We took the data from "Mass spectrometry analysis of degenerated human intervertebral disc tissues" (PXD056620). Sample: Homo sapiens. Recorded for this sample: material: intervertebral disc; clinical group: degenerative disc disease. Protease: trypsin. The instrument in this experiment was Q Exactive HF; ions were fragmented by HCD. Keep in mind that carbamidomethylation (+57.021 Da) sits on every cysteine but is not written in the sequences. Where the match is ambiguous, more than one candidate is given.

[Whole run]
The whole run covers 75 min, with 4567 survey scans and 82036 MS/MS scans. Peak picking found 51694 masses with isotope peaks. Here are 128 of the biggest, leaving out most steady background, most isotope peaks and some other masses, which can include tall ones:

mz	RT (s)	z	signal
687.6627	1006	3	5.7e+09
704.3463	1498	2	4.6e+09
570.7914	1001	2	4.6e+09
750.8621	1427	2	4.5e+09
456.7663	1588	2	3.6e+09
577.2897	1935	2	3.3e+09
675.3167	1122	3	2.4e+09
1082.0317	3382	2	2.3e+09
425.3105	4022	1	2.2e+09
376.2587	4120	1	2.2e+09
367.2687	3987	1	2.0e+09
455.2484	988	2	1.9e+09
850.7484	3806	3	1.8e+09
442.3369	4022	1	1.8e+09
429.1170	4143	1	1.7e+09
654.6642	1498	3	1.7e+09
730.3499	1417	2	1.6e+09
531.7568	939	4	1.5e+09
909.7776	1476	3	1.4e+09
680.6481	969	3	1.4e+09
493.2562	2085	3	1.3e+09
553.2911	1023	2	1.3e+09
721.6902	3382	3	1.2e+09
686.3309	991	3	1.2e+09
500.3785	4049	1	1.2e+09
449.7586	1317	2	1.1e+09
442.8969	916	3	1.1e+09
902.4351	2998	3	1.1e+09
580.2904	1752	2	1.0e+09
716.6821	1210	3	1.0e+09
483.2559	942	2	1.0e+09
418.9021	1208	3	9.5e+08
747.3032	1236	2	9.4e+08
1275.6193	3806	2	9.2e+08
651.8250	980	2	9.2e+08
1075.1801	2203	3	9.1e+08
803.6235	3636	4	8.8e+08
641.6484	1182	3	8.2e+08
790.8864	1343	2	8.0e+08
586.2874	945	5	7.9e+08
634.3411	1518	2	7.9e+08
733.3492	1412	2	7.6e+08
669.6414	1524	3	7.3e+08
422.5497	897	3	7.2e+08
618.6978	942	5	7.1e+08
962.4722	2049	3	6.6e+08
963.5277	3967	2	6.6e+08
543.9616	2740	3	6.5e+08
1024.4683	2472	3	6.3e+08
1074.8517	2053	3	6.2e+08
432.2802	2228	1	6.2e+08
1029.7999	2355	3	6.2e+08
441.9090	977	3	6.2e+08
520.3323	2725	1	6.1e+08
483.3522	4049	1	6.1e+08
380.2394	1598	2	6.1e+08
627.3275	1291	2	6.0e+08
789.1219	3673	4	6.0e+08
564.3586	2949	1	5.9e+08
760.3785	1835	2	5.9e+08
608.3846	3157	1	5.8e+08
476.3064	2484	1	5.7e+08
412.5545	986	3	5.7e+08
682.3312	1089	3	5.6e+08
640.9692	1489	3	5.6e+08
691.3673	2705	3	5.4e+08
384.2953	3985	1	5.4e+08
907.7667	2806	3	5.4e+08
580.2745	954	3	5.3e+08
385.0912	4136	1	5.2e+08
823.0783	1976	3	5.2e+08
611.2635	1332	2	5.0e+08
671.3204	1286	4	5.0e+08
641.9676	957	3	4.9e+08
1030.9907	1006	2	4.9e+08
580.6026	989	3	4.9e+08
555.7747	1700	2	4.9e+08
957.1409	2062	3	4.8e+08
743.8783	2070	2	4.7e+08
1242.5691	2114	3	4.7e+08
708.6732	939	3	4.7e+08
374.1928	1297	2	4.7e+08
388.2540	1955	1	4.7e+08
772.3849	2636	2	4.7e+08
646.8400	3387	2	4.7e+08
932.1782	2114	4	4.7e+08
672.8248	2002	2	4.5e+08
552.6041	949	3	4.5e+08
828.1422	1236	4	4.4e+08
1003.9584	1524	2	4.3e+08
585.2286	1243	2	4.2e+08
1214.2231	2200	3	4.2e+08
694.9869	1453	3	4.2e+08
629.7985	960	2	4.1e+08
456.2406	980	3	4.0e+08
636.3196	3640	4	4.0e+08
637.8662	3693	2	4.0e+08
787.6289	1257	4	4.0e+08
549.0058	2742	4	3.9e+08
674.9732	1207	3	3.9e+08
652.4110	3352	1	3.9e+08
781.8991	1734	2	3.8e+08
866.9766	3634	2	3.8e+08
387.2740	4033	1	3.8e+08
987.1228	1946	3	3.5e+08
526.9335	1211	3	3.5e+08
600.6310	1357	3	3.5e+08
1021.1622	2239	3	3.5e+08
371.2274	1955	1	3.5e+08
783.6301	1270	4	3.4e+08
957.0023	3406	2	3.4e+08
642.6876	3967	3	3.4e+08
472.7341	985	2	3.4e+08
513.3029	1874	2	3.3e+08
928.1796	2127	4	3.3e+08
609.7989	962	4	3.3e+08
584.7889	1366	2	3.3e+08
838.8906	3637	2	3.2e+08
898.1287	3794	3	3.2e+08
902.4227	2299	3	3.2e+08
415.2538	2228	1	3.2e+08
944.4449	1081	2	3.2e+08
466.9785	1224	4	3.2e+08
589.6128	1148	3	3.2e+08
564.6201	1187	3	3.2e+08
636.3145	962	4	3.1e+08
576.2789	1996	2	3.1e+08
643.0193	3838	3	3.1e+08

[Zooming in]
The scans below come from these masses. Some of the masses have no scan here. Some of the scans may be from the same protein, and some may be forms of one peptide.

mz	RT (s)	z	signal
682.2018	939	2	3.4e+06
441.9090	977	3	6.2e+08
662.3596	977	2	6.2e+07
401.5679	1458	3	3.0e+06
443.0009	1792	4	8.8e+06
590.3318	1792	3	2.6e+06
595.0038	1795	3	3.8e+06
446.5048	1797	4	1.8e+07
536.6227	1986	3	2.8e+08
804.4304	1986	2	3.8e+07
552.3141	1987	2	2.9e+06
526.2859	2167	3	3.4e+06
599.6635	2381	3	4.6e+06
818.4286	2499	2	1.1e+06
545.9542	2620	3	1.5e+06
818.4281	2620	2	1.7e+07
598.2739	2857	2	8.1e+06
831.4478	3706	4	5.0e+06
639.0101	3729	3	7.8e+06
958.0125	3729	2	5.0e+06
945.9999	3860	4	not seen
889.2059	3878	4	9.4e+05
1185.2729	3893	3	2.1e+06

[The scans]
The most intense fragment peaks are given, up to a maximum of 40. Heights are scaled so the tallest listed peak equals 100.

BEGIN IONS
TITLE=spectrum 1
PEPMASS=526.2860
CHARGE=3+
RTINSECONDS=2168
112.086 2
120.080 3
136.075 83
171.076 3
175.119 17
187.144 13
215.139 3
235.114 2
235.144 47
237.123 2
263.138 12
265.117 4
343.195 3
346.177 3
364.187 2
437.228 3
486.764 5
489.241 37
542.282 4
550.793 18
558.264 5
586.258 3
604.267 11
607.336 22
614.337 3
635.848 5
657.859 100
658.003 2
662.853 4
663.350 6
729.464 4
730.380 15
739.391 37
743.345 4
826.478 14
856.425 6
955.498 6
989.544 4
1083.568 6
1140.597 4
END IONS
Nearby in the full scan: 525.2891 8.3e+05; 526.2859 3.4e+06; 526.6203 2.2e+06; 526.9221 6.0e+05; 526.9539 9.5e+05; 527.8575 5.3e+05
Potential peptides:
1. VYTIQVLRDGQER | 99%
Source protein: Fibronectin (FN1, P02751)
Fragment annotation:
175.119	y1
489.241	y4
604.267	y5
437.228	y7++
486.764	y8++
550.793	y9++
607.336	y10++
657.859	y11++
739.391	y12++
263.138	b2
364.187	b3
586.258	y5-H2O
743.345	y6-NH3
856.425	y7-NH3
955.498	y8-NH3
542.282	y9-NH3++
730.380	y12-H2O++
346.177	b3-H2O
235.144	a2
187.144	int TI-CO
215.139	int TI
237.123	int YT-CO
265.117	int YT
343.195	int TIQ
112.086	immonium R-NH3
136.075	immonium Y

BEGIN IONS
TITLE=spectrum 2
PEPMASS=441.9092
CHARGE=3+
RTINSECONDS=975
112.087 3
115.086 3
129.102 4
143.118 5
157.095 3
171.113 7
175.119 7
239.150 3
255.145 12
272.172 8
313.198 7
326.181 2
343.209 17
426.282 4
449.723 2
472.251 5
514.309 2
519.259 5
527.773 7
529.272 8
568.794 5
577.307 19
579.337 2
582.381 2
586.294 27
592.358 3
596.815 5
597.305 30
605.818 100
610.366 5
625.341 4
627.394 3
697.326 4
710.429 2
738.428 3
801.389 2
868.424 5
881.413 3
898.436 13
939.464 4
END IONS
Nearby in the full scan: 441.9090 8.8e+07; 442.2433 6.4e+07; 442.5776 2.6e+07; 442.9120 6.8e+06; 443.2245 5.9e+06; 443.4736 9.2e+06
Potential peptides:
1. LGVRPSQGGEAPR | 99%
Source protein: Fibronectin (FN1, P02751)
Fragment annotation:
175.119	y1
272.172	y2
343.209	y3
472.251	y4
529.272	y5
586.294	y6
801.389	y8
898.436	y9
449.723	y9++
527.773	y10++
577.307	y11++
605.818	y12++
171.113	b2
426.282	b4
610.366	b6
738.428	b7
255.145	y2-NH3
326.181	y3-NH3
697.326	y7-NH3
881.413	y9-NH3
519.259	y10-NH3++
568.794	y11-NH3++
596.815	y12-H2O++
597.305	y12-NH3++
592.358	b6-H2O
143.118	a2
710.429	a7
129.102	int GV-CO
157.095	int GV
313.198	int GVR
112.087	immonium R-NH3

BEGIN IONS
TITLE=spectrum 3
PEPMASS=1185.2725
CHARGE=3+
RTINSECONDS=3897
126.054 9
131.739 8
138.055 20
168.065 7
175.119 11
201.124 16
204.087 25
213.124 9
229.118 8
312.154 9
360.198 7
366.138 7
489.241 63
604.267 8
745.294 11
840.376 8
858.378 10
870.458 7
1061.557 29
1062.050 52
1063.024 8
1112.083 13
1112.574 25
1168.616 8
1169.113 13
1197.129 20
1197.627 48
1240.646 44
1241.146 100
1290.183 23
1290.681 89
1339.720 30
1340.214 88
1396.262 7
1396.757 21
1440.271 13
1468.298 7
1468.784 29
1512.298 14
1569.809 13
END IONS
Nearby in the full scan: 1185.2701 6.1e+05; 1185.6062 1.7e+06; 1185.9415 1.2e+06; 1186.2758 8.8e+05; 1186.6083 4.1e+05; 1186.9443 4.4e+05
Relative to scan 1, the neutral mass is about 1976.96 Da heavier. Shared peaks include scan 1's y1, y4 and y5.
Potential peptides:
1. EVTSDSGSIVVSGLTPGVEYVYTIQVLRDGQER | 90%
Source protein: Fibronectin (FN1, P02751)
Fragment annotation:
175.119	y1
489.241	y4
604.267	y5
870.458	y14++
1061.557	y18++
1112.083	y19++
1168.616	y20++
1197.129	y21++
1240.646	y22++
1290.183	y23++
1339.720	y24++
1396.262	y25++
1468.298	y27++
229.118	b2
312.154	b3-H2O
745.294	b8-H2O
858.378	b9-H2O
201.124	a2
1062.050	y18++ isotope
1169.113	y20++ isotope
1197.627	y21++ isotope
1241.146	y22++ isotope
1340.214	y24++ isotope
1396.757	y25++ isotope

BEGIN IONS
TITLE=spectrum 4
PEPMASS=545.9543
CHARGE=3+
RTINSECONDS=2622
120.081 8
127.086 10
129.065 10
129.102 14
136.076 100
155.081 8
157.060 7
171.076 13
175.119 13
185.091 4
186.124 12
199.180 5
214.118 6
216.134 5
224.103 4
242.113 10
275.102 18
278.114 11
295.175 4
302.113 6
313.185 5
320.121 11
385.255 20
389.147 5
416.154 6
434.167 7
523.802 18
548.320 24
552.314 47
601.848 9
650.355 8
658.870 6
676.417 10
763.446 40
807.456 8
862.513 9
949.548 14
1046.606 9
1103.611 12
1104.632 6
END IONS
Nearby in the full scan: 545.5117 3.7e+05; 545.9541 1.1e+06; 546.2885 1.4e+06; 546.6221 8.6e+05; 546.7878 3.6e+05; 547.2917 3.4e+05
Potential peptides:
1. (+27.99)-QYNVGPSVSKYPLR | 85%
2. something unlisted | 15%
Source protein: Fibronectin (FN1, P02751)
Fragment annotation:
175.119	y1
385.255	y3
548.320	y4
676.417	y5
763.446	y6
862.513	y7
949.548	y8
1046.606	y9
523.802	y9++
1103.611	y10
552.314	y10++
601.848	y11++
658.870	y12++
157.060	b1
320.121	b2
434.167	b3
650.355	y12-NH3++
302.113	b2-H2O
416.154	b3-H2O
129.065	a1
127.086	int GP-CO
155.081	int GP
185.091	int PS
186.124	int NV-CO
214.118	int NV
216.134	int SK
224.103	int GPS-H2O
242.113	int GPS
278.114	int YN
136.076	immonium Y

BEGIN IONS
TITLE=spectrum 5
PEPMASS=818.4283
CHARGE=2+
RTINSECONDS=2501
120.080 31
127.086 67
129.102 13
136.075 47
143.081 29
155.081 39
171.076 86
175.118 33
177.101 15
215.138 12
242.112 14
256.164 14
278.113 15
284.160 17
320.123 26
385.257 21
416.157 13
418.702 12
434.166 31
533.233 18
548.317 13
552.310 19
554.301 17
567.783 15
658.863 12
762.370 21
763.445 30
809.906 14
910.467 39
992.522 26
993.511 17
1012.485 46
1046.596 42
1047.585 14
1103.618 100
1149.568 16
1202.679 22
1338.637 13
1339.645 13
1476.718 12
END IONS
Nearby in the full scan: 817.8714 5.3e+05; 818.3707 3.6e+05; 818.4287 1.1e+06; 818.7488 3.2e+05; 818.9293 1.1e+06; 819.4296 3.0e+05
The same neutral mass as scan 4, at another charge, but 2 min earlier. Shared peaks include that scan's y1, y3, y4, y6, y9, y10, y10++ and y12++.
Potential peptides:
1. (+27.99)-QYNVGPSVSKYPLR | 85%
2. something unlisted | 15%
Source protein: Fibronectin (FN1, P02751)
Fragment annotation:
175.118	y1
385.257	y3
548.317	y4
763.445	y6
1046.596	y9
1103.618	y10
552.310	y10++
1202.679	y11
658.863	y12++
320.123	b2
434.166	b3
533.233	b4
416.157	b3-H2O
809.906	parent-NH3++
127.086	int GP-CO
155.081	int GP
242.112	int GPS
278.113	int YN
284.160	int PSV
136.075	immonium Y

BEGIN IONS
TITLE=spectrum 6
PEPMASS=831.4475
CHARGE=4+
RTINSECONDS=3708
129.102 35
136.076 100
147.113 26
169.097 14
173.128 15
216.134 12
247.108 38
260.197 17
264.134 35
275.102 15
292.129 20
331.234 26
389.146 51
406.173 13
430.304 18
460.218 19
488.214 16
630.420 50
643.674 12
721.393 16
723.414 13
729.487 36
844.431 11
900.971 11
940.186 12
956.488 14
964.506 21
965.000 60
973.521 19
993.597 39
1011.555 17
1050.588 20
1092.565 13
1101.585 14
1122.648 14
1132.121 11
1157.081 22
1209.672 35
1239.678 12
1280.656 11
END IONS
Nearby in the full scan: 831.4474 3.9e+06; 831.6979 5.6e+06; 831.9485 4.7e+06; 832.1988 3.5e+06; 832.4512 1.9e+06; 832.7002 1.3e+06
Potential peptides:
1. QYNVGPSVSKYPLRN(+0.98)LQPASEYTVSLVAIK | 70%
2. QYNVGPSVSKYPLRNLQ(+0.98)PASEYTVSLVAIK | 25%
Source protein: Fibronectin (FN1, P02751)
Fragment annotation for the first candidate:
147.113	y1
260.197	y2
331.234	y3
430.304	y4
630.420	y6
729.487	y7
993.597	y9
1122.648	y10
1209.672	y11
1050.588	y19++
1132.121	y20++
1239.678	y22++
940.186	y26+++
292.129	b2
406.173	b3
129.102	y1-H2O
275.102	b2-NH3
389.146	b3-NH3
488.214	b4-NH3
844.431	b15-NH3++
900.971	b16-NH3++
964.506	b17-H2O++
965.000	b17-NH3++
1092.565	b20-NH3++
1157.081	b21-NH3++
264.134	a2
169.097	int PA
216.134	int SK
723.414	int PLRN(+0.98)LQ
136.076	immonium Y

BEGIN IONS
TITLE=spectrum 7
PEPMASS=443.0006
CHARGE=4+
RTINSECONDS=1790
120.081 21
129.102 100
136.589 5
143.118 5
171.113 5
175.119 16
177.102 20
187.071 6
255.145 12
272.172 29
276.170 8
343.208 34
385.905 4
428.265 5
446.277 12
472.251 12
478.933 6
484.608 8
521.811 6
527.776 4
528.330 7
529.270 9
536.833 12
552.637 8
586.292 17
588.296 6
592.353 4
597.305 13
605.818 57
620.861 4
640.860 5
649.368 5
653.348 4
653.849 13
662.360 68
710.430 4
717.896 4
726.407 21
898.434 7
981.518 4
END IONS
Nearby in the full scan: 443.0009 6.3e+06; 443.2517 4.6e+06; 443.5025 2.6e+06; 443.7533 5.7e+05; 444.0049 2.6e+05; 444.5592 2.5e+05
Compared with scan 2, the neutral mass is about 445.27 Da heavier. Recurring here: scan 2's y2, y3, y4, y5, y6, y9, y10++ and y12++.
Potential peptides:
1. IGFKLGVRPSQGGEAPR | 99%
Source protein: Fibronectin (FN1, P02751)
Fragment annotation:
175.119	y1
272.172	y2
136.589	y2++
343.208	y3
472.251	y4
529.270	y5
586.292	y6
898.434	y9
527.776	y10++
605.818	y12++
662.360	y13++
726.407	y14++
484.608	y14+++
552.637	y16+++
171.113	b2
446.277	b4
592.353	b11++
620.861	b12++
649.368	b13++
255.145	y2-NH3
597.305	y12-NH3++
653.348	y13-H2O++
653.849	y13-NH3++
717.896	y14-NH3++
428.265	b4-H2O
640.860	b13-NH3++
143.118	a2
187.071	int GE
276.170	int FK
120.081	immonium F

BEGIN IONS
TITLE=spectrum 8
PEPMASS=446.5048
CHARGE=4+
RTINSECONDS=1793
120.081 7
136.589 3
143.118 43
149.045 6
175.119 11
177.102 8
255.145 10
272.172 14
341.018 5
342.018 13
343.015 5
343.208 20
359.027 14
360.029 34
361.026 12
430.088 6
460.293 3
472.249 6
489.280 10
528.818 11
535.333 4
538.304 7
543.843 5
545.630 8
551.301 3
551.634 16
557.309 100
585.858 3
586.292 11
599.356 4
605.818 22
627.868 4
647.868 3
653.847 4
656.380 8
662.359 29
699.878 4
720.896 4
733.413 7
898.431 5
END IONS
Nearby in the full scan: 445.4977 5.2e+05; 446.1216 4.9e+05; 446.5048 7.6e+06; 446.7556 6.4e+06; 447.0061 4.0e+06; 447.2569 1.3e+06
Against scan 7, this peptide measures about 14.02 Da heavier. Shared peaks include that scan's y2, y2++, y3, y4, y6, y9, y12++ and y13++. Moved by the same mass, divided by the ion's charge: scan 7's b4 to 460.293, b11++ to 599.356, b12++ to 627.868, b13++ to 656.380, y14++ to 733.413.
Potential peptides:
1. IGFK(+14.02)LGVRPSQGGEAPR | 90%
Source protein: Fibronectin (FN1, P02751)
Fragment annotation:
175.119	y1
272.172	y2
136.589	y2++
343.208	y3
472.249	y4
586.292	y6
898.431	y9
605.818	y12++
662.359	y13++
733.413	y14++
489.280	y14+++
538.304	y15+++
557.309	y16+++
460.293	b4
535.333	b10++
599.356	b11++
627.868	b12++
656.380	b13++
720.896	b14++
255.145	y2-NH3
653.847	y13-NH3++
647.868	b13-NH3++
143.118	a2
120.081	immonium F

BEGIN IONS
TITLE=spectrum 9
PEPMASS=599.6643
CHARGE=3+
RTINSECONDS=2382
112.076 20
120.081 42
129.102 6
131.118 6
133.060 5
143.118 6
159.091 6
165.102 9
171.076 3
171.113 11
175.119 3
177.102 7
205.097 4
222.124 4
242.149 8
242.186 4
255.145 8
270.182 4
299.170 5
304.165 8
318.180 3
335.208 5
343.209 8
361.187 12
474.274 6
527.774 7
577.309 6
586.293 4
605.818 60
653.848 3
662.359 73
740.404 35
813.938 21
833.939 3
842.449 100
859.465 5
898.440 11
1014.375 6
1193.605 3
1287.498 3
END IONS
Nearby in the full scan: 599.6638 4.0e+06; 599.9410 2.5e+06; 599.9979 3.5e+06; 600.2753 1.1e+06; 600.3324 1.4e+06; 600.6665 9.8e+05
Compared with scan 7, this peptide measures about 28.00 Da heavier. The peaks in common include scan 7's b2, y1, y3, y6, y9, y10++, y12++ and y13++. Moved by the same mass, divided by the ion's charge: scan 7's b4 to 474.274, y14++ to 740.404.
Potential peptides:
1. IGFK(+27.99)LGVRPSQGGEAPR | 90%
Source protein: Fibronectin (FN1, P02751)
Fragment annotation:
175.119	y1
343.209	y3
586.293	y6
898.440	y9
527.774	y10++
577.309	y11++
605.818	y12++
662.359	y13++
740.404	y14++
813.938	y15++
842.449	y16++
171.113	b2
318.180	b3
474.274	b4
255.145	y2-NH3
1193.605	y12-NH3
653.848	y13-NH3++
833.939	y16-NH3++
143.118	a2
177.102	int GF-CO
205.097	int GF
242.186	int K(+27.99)L-CO
270.182	int K(+27.99)L
304.165	int FK(+27.99)
361.187	int GFK(+27.99)
120.081	immonium F

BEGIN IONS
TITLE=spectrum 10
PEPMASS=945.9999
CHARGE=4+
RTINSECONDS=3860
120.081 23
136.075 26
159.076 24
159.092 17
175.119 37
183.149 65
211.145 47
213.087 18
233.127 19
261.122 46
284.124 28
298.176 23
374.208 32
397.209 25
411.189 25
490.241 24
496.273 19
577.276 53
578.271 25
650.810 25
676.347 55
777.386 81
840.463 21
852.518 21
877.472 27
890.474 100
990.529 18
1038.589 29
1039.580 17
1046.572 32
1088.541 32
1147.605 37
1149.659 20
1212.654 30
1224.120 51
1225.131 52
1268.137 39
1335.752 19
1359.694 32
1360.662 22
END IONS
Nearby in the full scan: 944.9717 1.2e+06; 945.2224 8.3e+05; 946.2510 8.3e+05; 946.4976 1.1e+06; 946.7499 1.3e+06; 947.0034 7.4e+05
Potential peptides:
1. DAPIVN(+0.98)KVVTPLSPPTNLHLEANPDTGVLTVSWER | 70%
2. something unlisted | 30%
Source protein: Fibronectin (FN1, P02751), if the peptide is right
Fragment annotation:
175.119	y1
490.241	y3
577.276	y4
676.347	y5
777.386	y6
890.474	y7
1046.572	y9
1147.605	y10
1359.694	y12
284.124	b3
397.209	b4
496.273	b5
1038.589	b10
1335.752	b13
840.463	b24+++
159.076	a2
183.149	int PI-CO
211.145	int PI
213.087	int PD
298.176	int VTP
159.092	immonium W

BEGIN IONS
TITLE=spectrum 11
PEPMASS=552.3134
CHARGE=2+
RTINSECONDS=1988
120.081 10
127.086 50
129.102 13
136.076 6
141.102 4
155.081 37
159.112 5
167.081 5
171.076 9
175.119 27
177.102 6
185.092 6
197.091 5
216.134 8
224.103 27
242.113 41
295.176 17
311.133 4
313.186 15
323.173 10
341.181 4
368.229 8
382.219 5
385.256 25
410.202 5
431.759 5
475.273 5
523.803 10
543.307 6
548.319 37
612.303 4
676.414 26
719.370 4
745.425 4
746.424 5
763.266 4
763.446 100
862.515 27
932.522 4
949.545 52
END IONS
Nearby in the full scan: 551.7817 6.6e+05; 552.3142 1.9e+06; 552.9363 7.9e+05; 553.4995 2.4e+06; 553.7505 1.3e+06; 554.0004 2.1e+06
Against scan 4, the neutral mass is about 532.23 Da lighter. Recurring here: scan 4's y1, y3, y4, y5, y6, y7, y8 and y9++.
Potential peptides:
1. GPSVSKYPLR | 99%
Source protein: Fibronectin (FN1, P02751)
Fragment annotation:
175.119	y1
385.256	y3
548.319	y4
676.414	y5
763.446	y6
862.515	y7
431.759	y7++
949.545	y8
475.273	y8++
523.803	y9++
155.081	b2
242.113	b3
341.181	b4
719.370	b7
368.229	y3-NH3
746.424	y6-NH3
932.522	y8-NH3
224.103	b3-H2O
323.173	b4-H2O
410.202	b5-H2O
127.086	a2
313.186	a4
543.307	parent-H2O++
167.081	int PS-H2O
185.092	int PS
216.134	int SK
136.076	immonium Y

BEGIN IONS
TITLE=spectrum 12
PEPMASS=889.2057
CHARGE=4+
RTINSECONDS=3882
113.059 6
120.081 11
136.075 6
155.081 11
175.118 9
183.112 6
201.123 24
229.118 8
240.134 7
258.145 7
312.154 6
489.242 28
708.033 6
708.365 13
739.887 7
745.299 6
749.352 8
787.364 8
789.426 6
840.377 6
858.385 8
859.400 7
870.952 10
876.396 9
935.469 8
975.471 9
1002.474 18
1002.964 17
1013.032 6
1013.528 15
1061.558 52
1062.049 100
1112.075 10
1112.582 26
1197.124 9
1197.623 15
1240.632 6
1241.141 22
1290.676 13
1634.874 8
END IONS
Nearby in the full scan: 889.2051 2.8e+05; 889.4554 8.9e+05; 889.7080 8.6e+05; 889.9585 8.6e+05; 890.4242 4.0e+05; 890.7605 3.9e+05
Same neutral mass as scan 3, at another charge and at about the same time. Recurring here: that scan's b2, y1, y4, y18++, y19++, y21++ and y22++.
Potential peptides:
1. EVTSDSGSIVVSGLTPGVEYVYTIQVLRDGQER | 90%
Source protein: Fibronectin (FN1, P02751)
Fragment annotation:
175.118	y1
489.242	y4
1013.032	y17++
1061.558	y18++
708.033	y18+++
1112.075	y19++
1197.124	y21++
1240.632	y22++
229.118	b2
876.396	b9
975.471	b10
312.154	b3-H2O
745.299	b8-H2O
858.385	b9-H2O
201.123	a2
240.134	int GSI-H2O
258.145	int GSI
136.075	immonium Y
708.365	y18+++ isotope
1112.582	y19++ isotope
1197.623	y21++ isotope

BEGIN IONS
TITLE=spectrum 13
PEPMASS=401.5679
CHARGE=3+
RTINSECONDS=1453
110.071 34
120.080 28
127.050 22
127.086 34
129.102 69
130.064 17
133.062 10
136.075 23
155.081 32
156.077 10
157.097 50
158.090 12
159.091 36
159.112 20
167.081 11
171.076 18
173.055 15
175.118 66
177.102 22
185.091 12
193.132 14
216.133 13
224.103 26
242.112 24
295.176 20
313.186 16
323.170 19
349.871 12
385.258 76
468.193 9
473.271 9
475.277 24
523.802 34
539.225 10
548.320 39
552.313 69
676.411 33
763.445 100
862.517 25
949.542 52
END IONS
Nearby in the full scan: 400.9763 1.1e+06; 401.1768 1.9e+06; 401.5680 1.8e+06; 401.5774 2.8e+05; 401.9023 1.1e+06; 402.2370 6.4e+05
Compared with scan 11, this peptide measures about 99.07 Da heavier. Shared peaks include that scan's y3, y4, y5, y6, y7, y8, y8++ and y9++.
Potential peptides:
1. VGPSVSKYPLR | 99%
Source protein: Fibronectin (FN1, P02751)
Fragment annotation:
175.118	y1
385.258	y3
193.132	y3++
548.320	y4
676.411	y5
763.445	y6
862.517	y7
949.542	y8
475.277	y8++
523.802	y9++
552.313	y10++
157.097	b2
158.090	y1-NH3
323.170	b4-H2O
129.102	a2
127.086	int GP-CO
155.081	int GP
167.081	int PS-H2O
185.091	int PS
216.133	int SK
224.103	int GPS-H2O
242.112	int GPS
136.075	immonium Y

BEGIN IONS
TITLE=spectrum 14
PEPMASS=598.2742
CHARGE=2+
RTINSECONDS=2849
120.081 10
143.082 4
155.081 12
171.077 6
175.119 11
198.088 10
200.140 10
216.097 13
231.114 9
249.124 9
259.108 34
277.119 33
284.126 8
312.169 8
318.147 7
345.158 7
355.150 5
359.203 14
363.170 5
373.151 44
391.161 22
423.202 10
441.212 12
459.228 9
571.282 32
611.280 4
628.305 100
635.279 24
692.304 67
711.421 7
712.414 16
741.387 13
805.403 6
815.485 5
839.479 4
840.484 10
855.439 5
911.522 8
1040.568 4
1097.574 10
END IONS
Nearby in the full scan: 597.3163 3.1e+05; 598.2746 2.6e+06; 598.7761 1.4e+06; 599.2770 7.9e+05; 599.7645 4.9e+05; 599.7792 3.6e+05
Potential peptides:
1. (+27.99)-FTNIGPDTM(+15.99)R | 85%
2. something unlisted | 15%
Source protein: Fibronectin (FN1, P02751)
Fragment annotation:
175.119	y1
423.202	y3
635.279	y5
318.147	y5++
692.304	y6
277.119	b2
391.161	b3
359.203	y3-CH4SO
571.282	y5-CH4SO
628.305	y6-CH4SO
741.387	y7-CH4SO
259.108	b2-H2O
373.151	b3-H2O
249.124	a2
363.170	a3
155.081	int GP
198.088	int TN-H2O
216.097	int TN
120.081	immonium F

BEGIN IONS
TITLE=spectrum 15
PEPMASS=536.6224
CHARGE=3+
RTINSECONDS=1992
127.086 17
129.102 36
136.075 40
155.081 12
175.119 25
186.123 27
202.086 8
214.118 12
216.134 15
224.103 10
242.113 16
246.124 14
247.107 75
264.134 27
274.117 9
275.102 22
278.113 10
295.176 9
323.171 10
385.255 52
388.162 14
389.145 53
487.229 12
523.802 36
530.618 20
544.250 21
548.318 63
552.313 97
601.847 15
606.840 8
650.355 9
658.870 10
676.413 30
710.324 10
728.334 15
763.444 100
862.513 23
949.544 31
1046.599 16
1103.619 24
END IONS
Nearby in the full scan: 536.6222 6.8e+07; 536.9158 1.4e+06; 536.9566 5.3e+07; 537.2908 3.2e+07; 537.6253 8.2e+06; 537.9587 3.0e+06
Compared with scan 4, the neutral mass is about 28.00 Da lighter. Recurring here: that scan's y7, y8, y9, y9++, y10, y10++, y11++ and y12++.
Potential peptides:
1. QYNVGPSVSKYPLR | 99%
Source protein: Fibronectin (FN1, P02751)
Fragment annotation:
175.119	y1
385.255	y3
548.318	y4
676.413	y5
763.444	y6
862.513	y7
949.544	y8
1046.599	y9
523.802	y9++
1103.619	y10
552.313	y10++
601.847	y11++
658.870	y12++
650.355	y12-NH3++
274.117	b2-H2O
275.102	b2-NH3
388.162	b3-H2O
389.145	b3-NH3
487.229	b4-H2O
544.250	b5-H2O
728.334	b7-H2O
264.134	a2
530.618	parent-H2O+++
127.086	int GP-CO
155.081	int GP
186.123	int NV-CO
214.118	int NV
216.134	int SK
224.103	int GPS-H2O
242.113	int GPS
278.113	int YN
136.075	immonium Y

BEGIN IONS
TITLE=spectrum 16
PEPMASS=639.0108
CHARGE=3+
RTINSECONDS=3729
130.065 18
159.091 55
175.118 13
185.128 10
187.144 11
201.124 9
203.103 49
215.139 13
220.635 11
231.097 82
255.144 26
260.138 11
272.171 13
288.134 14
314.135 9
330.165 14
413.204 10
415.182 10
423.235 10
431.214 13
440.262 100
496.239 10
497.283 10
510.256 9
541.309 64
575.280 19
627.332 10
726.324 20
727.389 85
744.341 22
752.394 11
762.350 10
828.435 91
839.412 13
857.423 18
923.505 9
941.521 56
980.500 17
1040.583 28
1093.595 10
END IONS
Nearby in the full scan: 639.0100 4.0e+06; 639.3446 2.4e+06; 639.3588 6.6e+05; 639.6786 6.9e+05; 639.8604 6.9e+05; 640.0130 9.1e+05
Potential peptides:
1. TEVTETTIVITWTPAPR | 99%
Source protein: Fibronectin (FN1, P02751)
Fragment annotation:
175.118	y1
272.171	y2
440.262	y4
220.635	y4++
541.309	y5
727.389	y6
828.435	y7
941.521	y8
1040.583	y9
231.097	b2
330.165	b3
431.214	b4
762.350	b7
255.144	y2-NH3
423.235	y4-NH3
923.505	y8-H2O
413.204	b4-H2O
744.341	b7-H2O
857.423	b8-H2O
203.103	a2
187.144	int TI-CO
201.124	int VT
215.139	int TI
260.138	int TW-CO
288.134	int TW
159.091	immonium W

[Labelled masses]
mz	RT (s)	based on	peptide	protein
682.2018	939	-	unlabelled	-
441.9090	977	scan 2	LGVRPSQGGEAPR	FN1
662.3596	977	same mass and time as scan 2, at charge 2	LGVRPSQGGEAPR	FN1
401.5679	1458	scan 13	VGPSVSKYPLR	FN1
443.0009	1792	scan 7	IGFKLGVRPSQGGEAPR	FN1
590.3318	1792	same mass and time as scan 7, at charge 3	IGFKLGVRPSQGGEAPR	FN1
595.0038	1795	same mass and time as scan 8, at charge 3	IGFK(+14.02)LGVRPSQGGEAPR	FN1
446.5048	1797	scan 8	IGFK(+14.02)LGVRPSQGGEAPR	FN1
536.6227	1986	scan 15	QYNVGPSVSKYPLR	FN1
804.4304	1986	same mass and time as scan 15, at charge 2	QYNVGPSVSKYPLR	FN1
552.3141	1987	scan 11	GPSVSKYPLR	FN1
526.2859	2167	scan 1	VYTIQVLRDGQER	FN1
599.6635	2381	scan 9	IGFK(+27.99)LGVRPSQGGEAPR	FN1
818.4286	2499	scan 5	(+27.99)-QYNVGPSVSKYPLR	FN1
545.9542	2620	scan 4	(+27.99)-QYNVGPSVSKYPLR	FN1
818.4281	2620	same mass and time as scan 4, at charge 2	(+27.99)-QYNVGPSVSKYPLR	FN1
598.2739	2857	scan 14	(+27.99)-FTNIGPDTM(+15.99)R	FN1
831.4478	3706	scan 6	QYNVGPSVSKYPLRN(+0.98)LQPASEYTVSLVAIK (site uncertain)	FN1
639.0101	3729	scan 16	TEVTETTIVITWTPAPR	FN1
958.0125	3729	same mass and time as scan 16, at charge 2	TEVTETTIVITWTPAPR	FN1
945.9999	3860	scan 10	DAPIVN(+0.98)KVVTPLSPPTNLHLEANPDTGVLTVSWER (uncertain)	FN1, if the peptide is right
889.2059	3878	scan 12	EVTSDSGSIVVSGLTPGVEYVYTIQVLRDGQER	FN1
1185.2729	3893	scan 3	EVTSDSGSIVVSGLTPGVEYVYTIQVLRDGQER	FN1

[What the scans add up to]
- Scans 1, 2, 3, 4, 5, 6, 7, 8, 9, 11, 12, 13, 14, 15 and 16: 10 peptides of Fibronectin (FN1, P02751). These scans cover residues 1041-1070, 1096-1162 and 1366-1375 of its 2477 residues. Scan 10 may belong here too.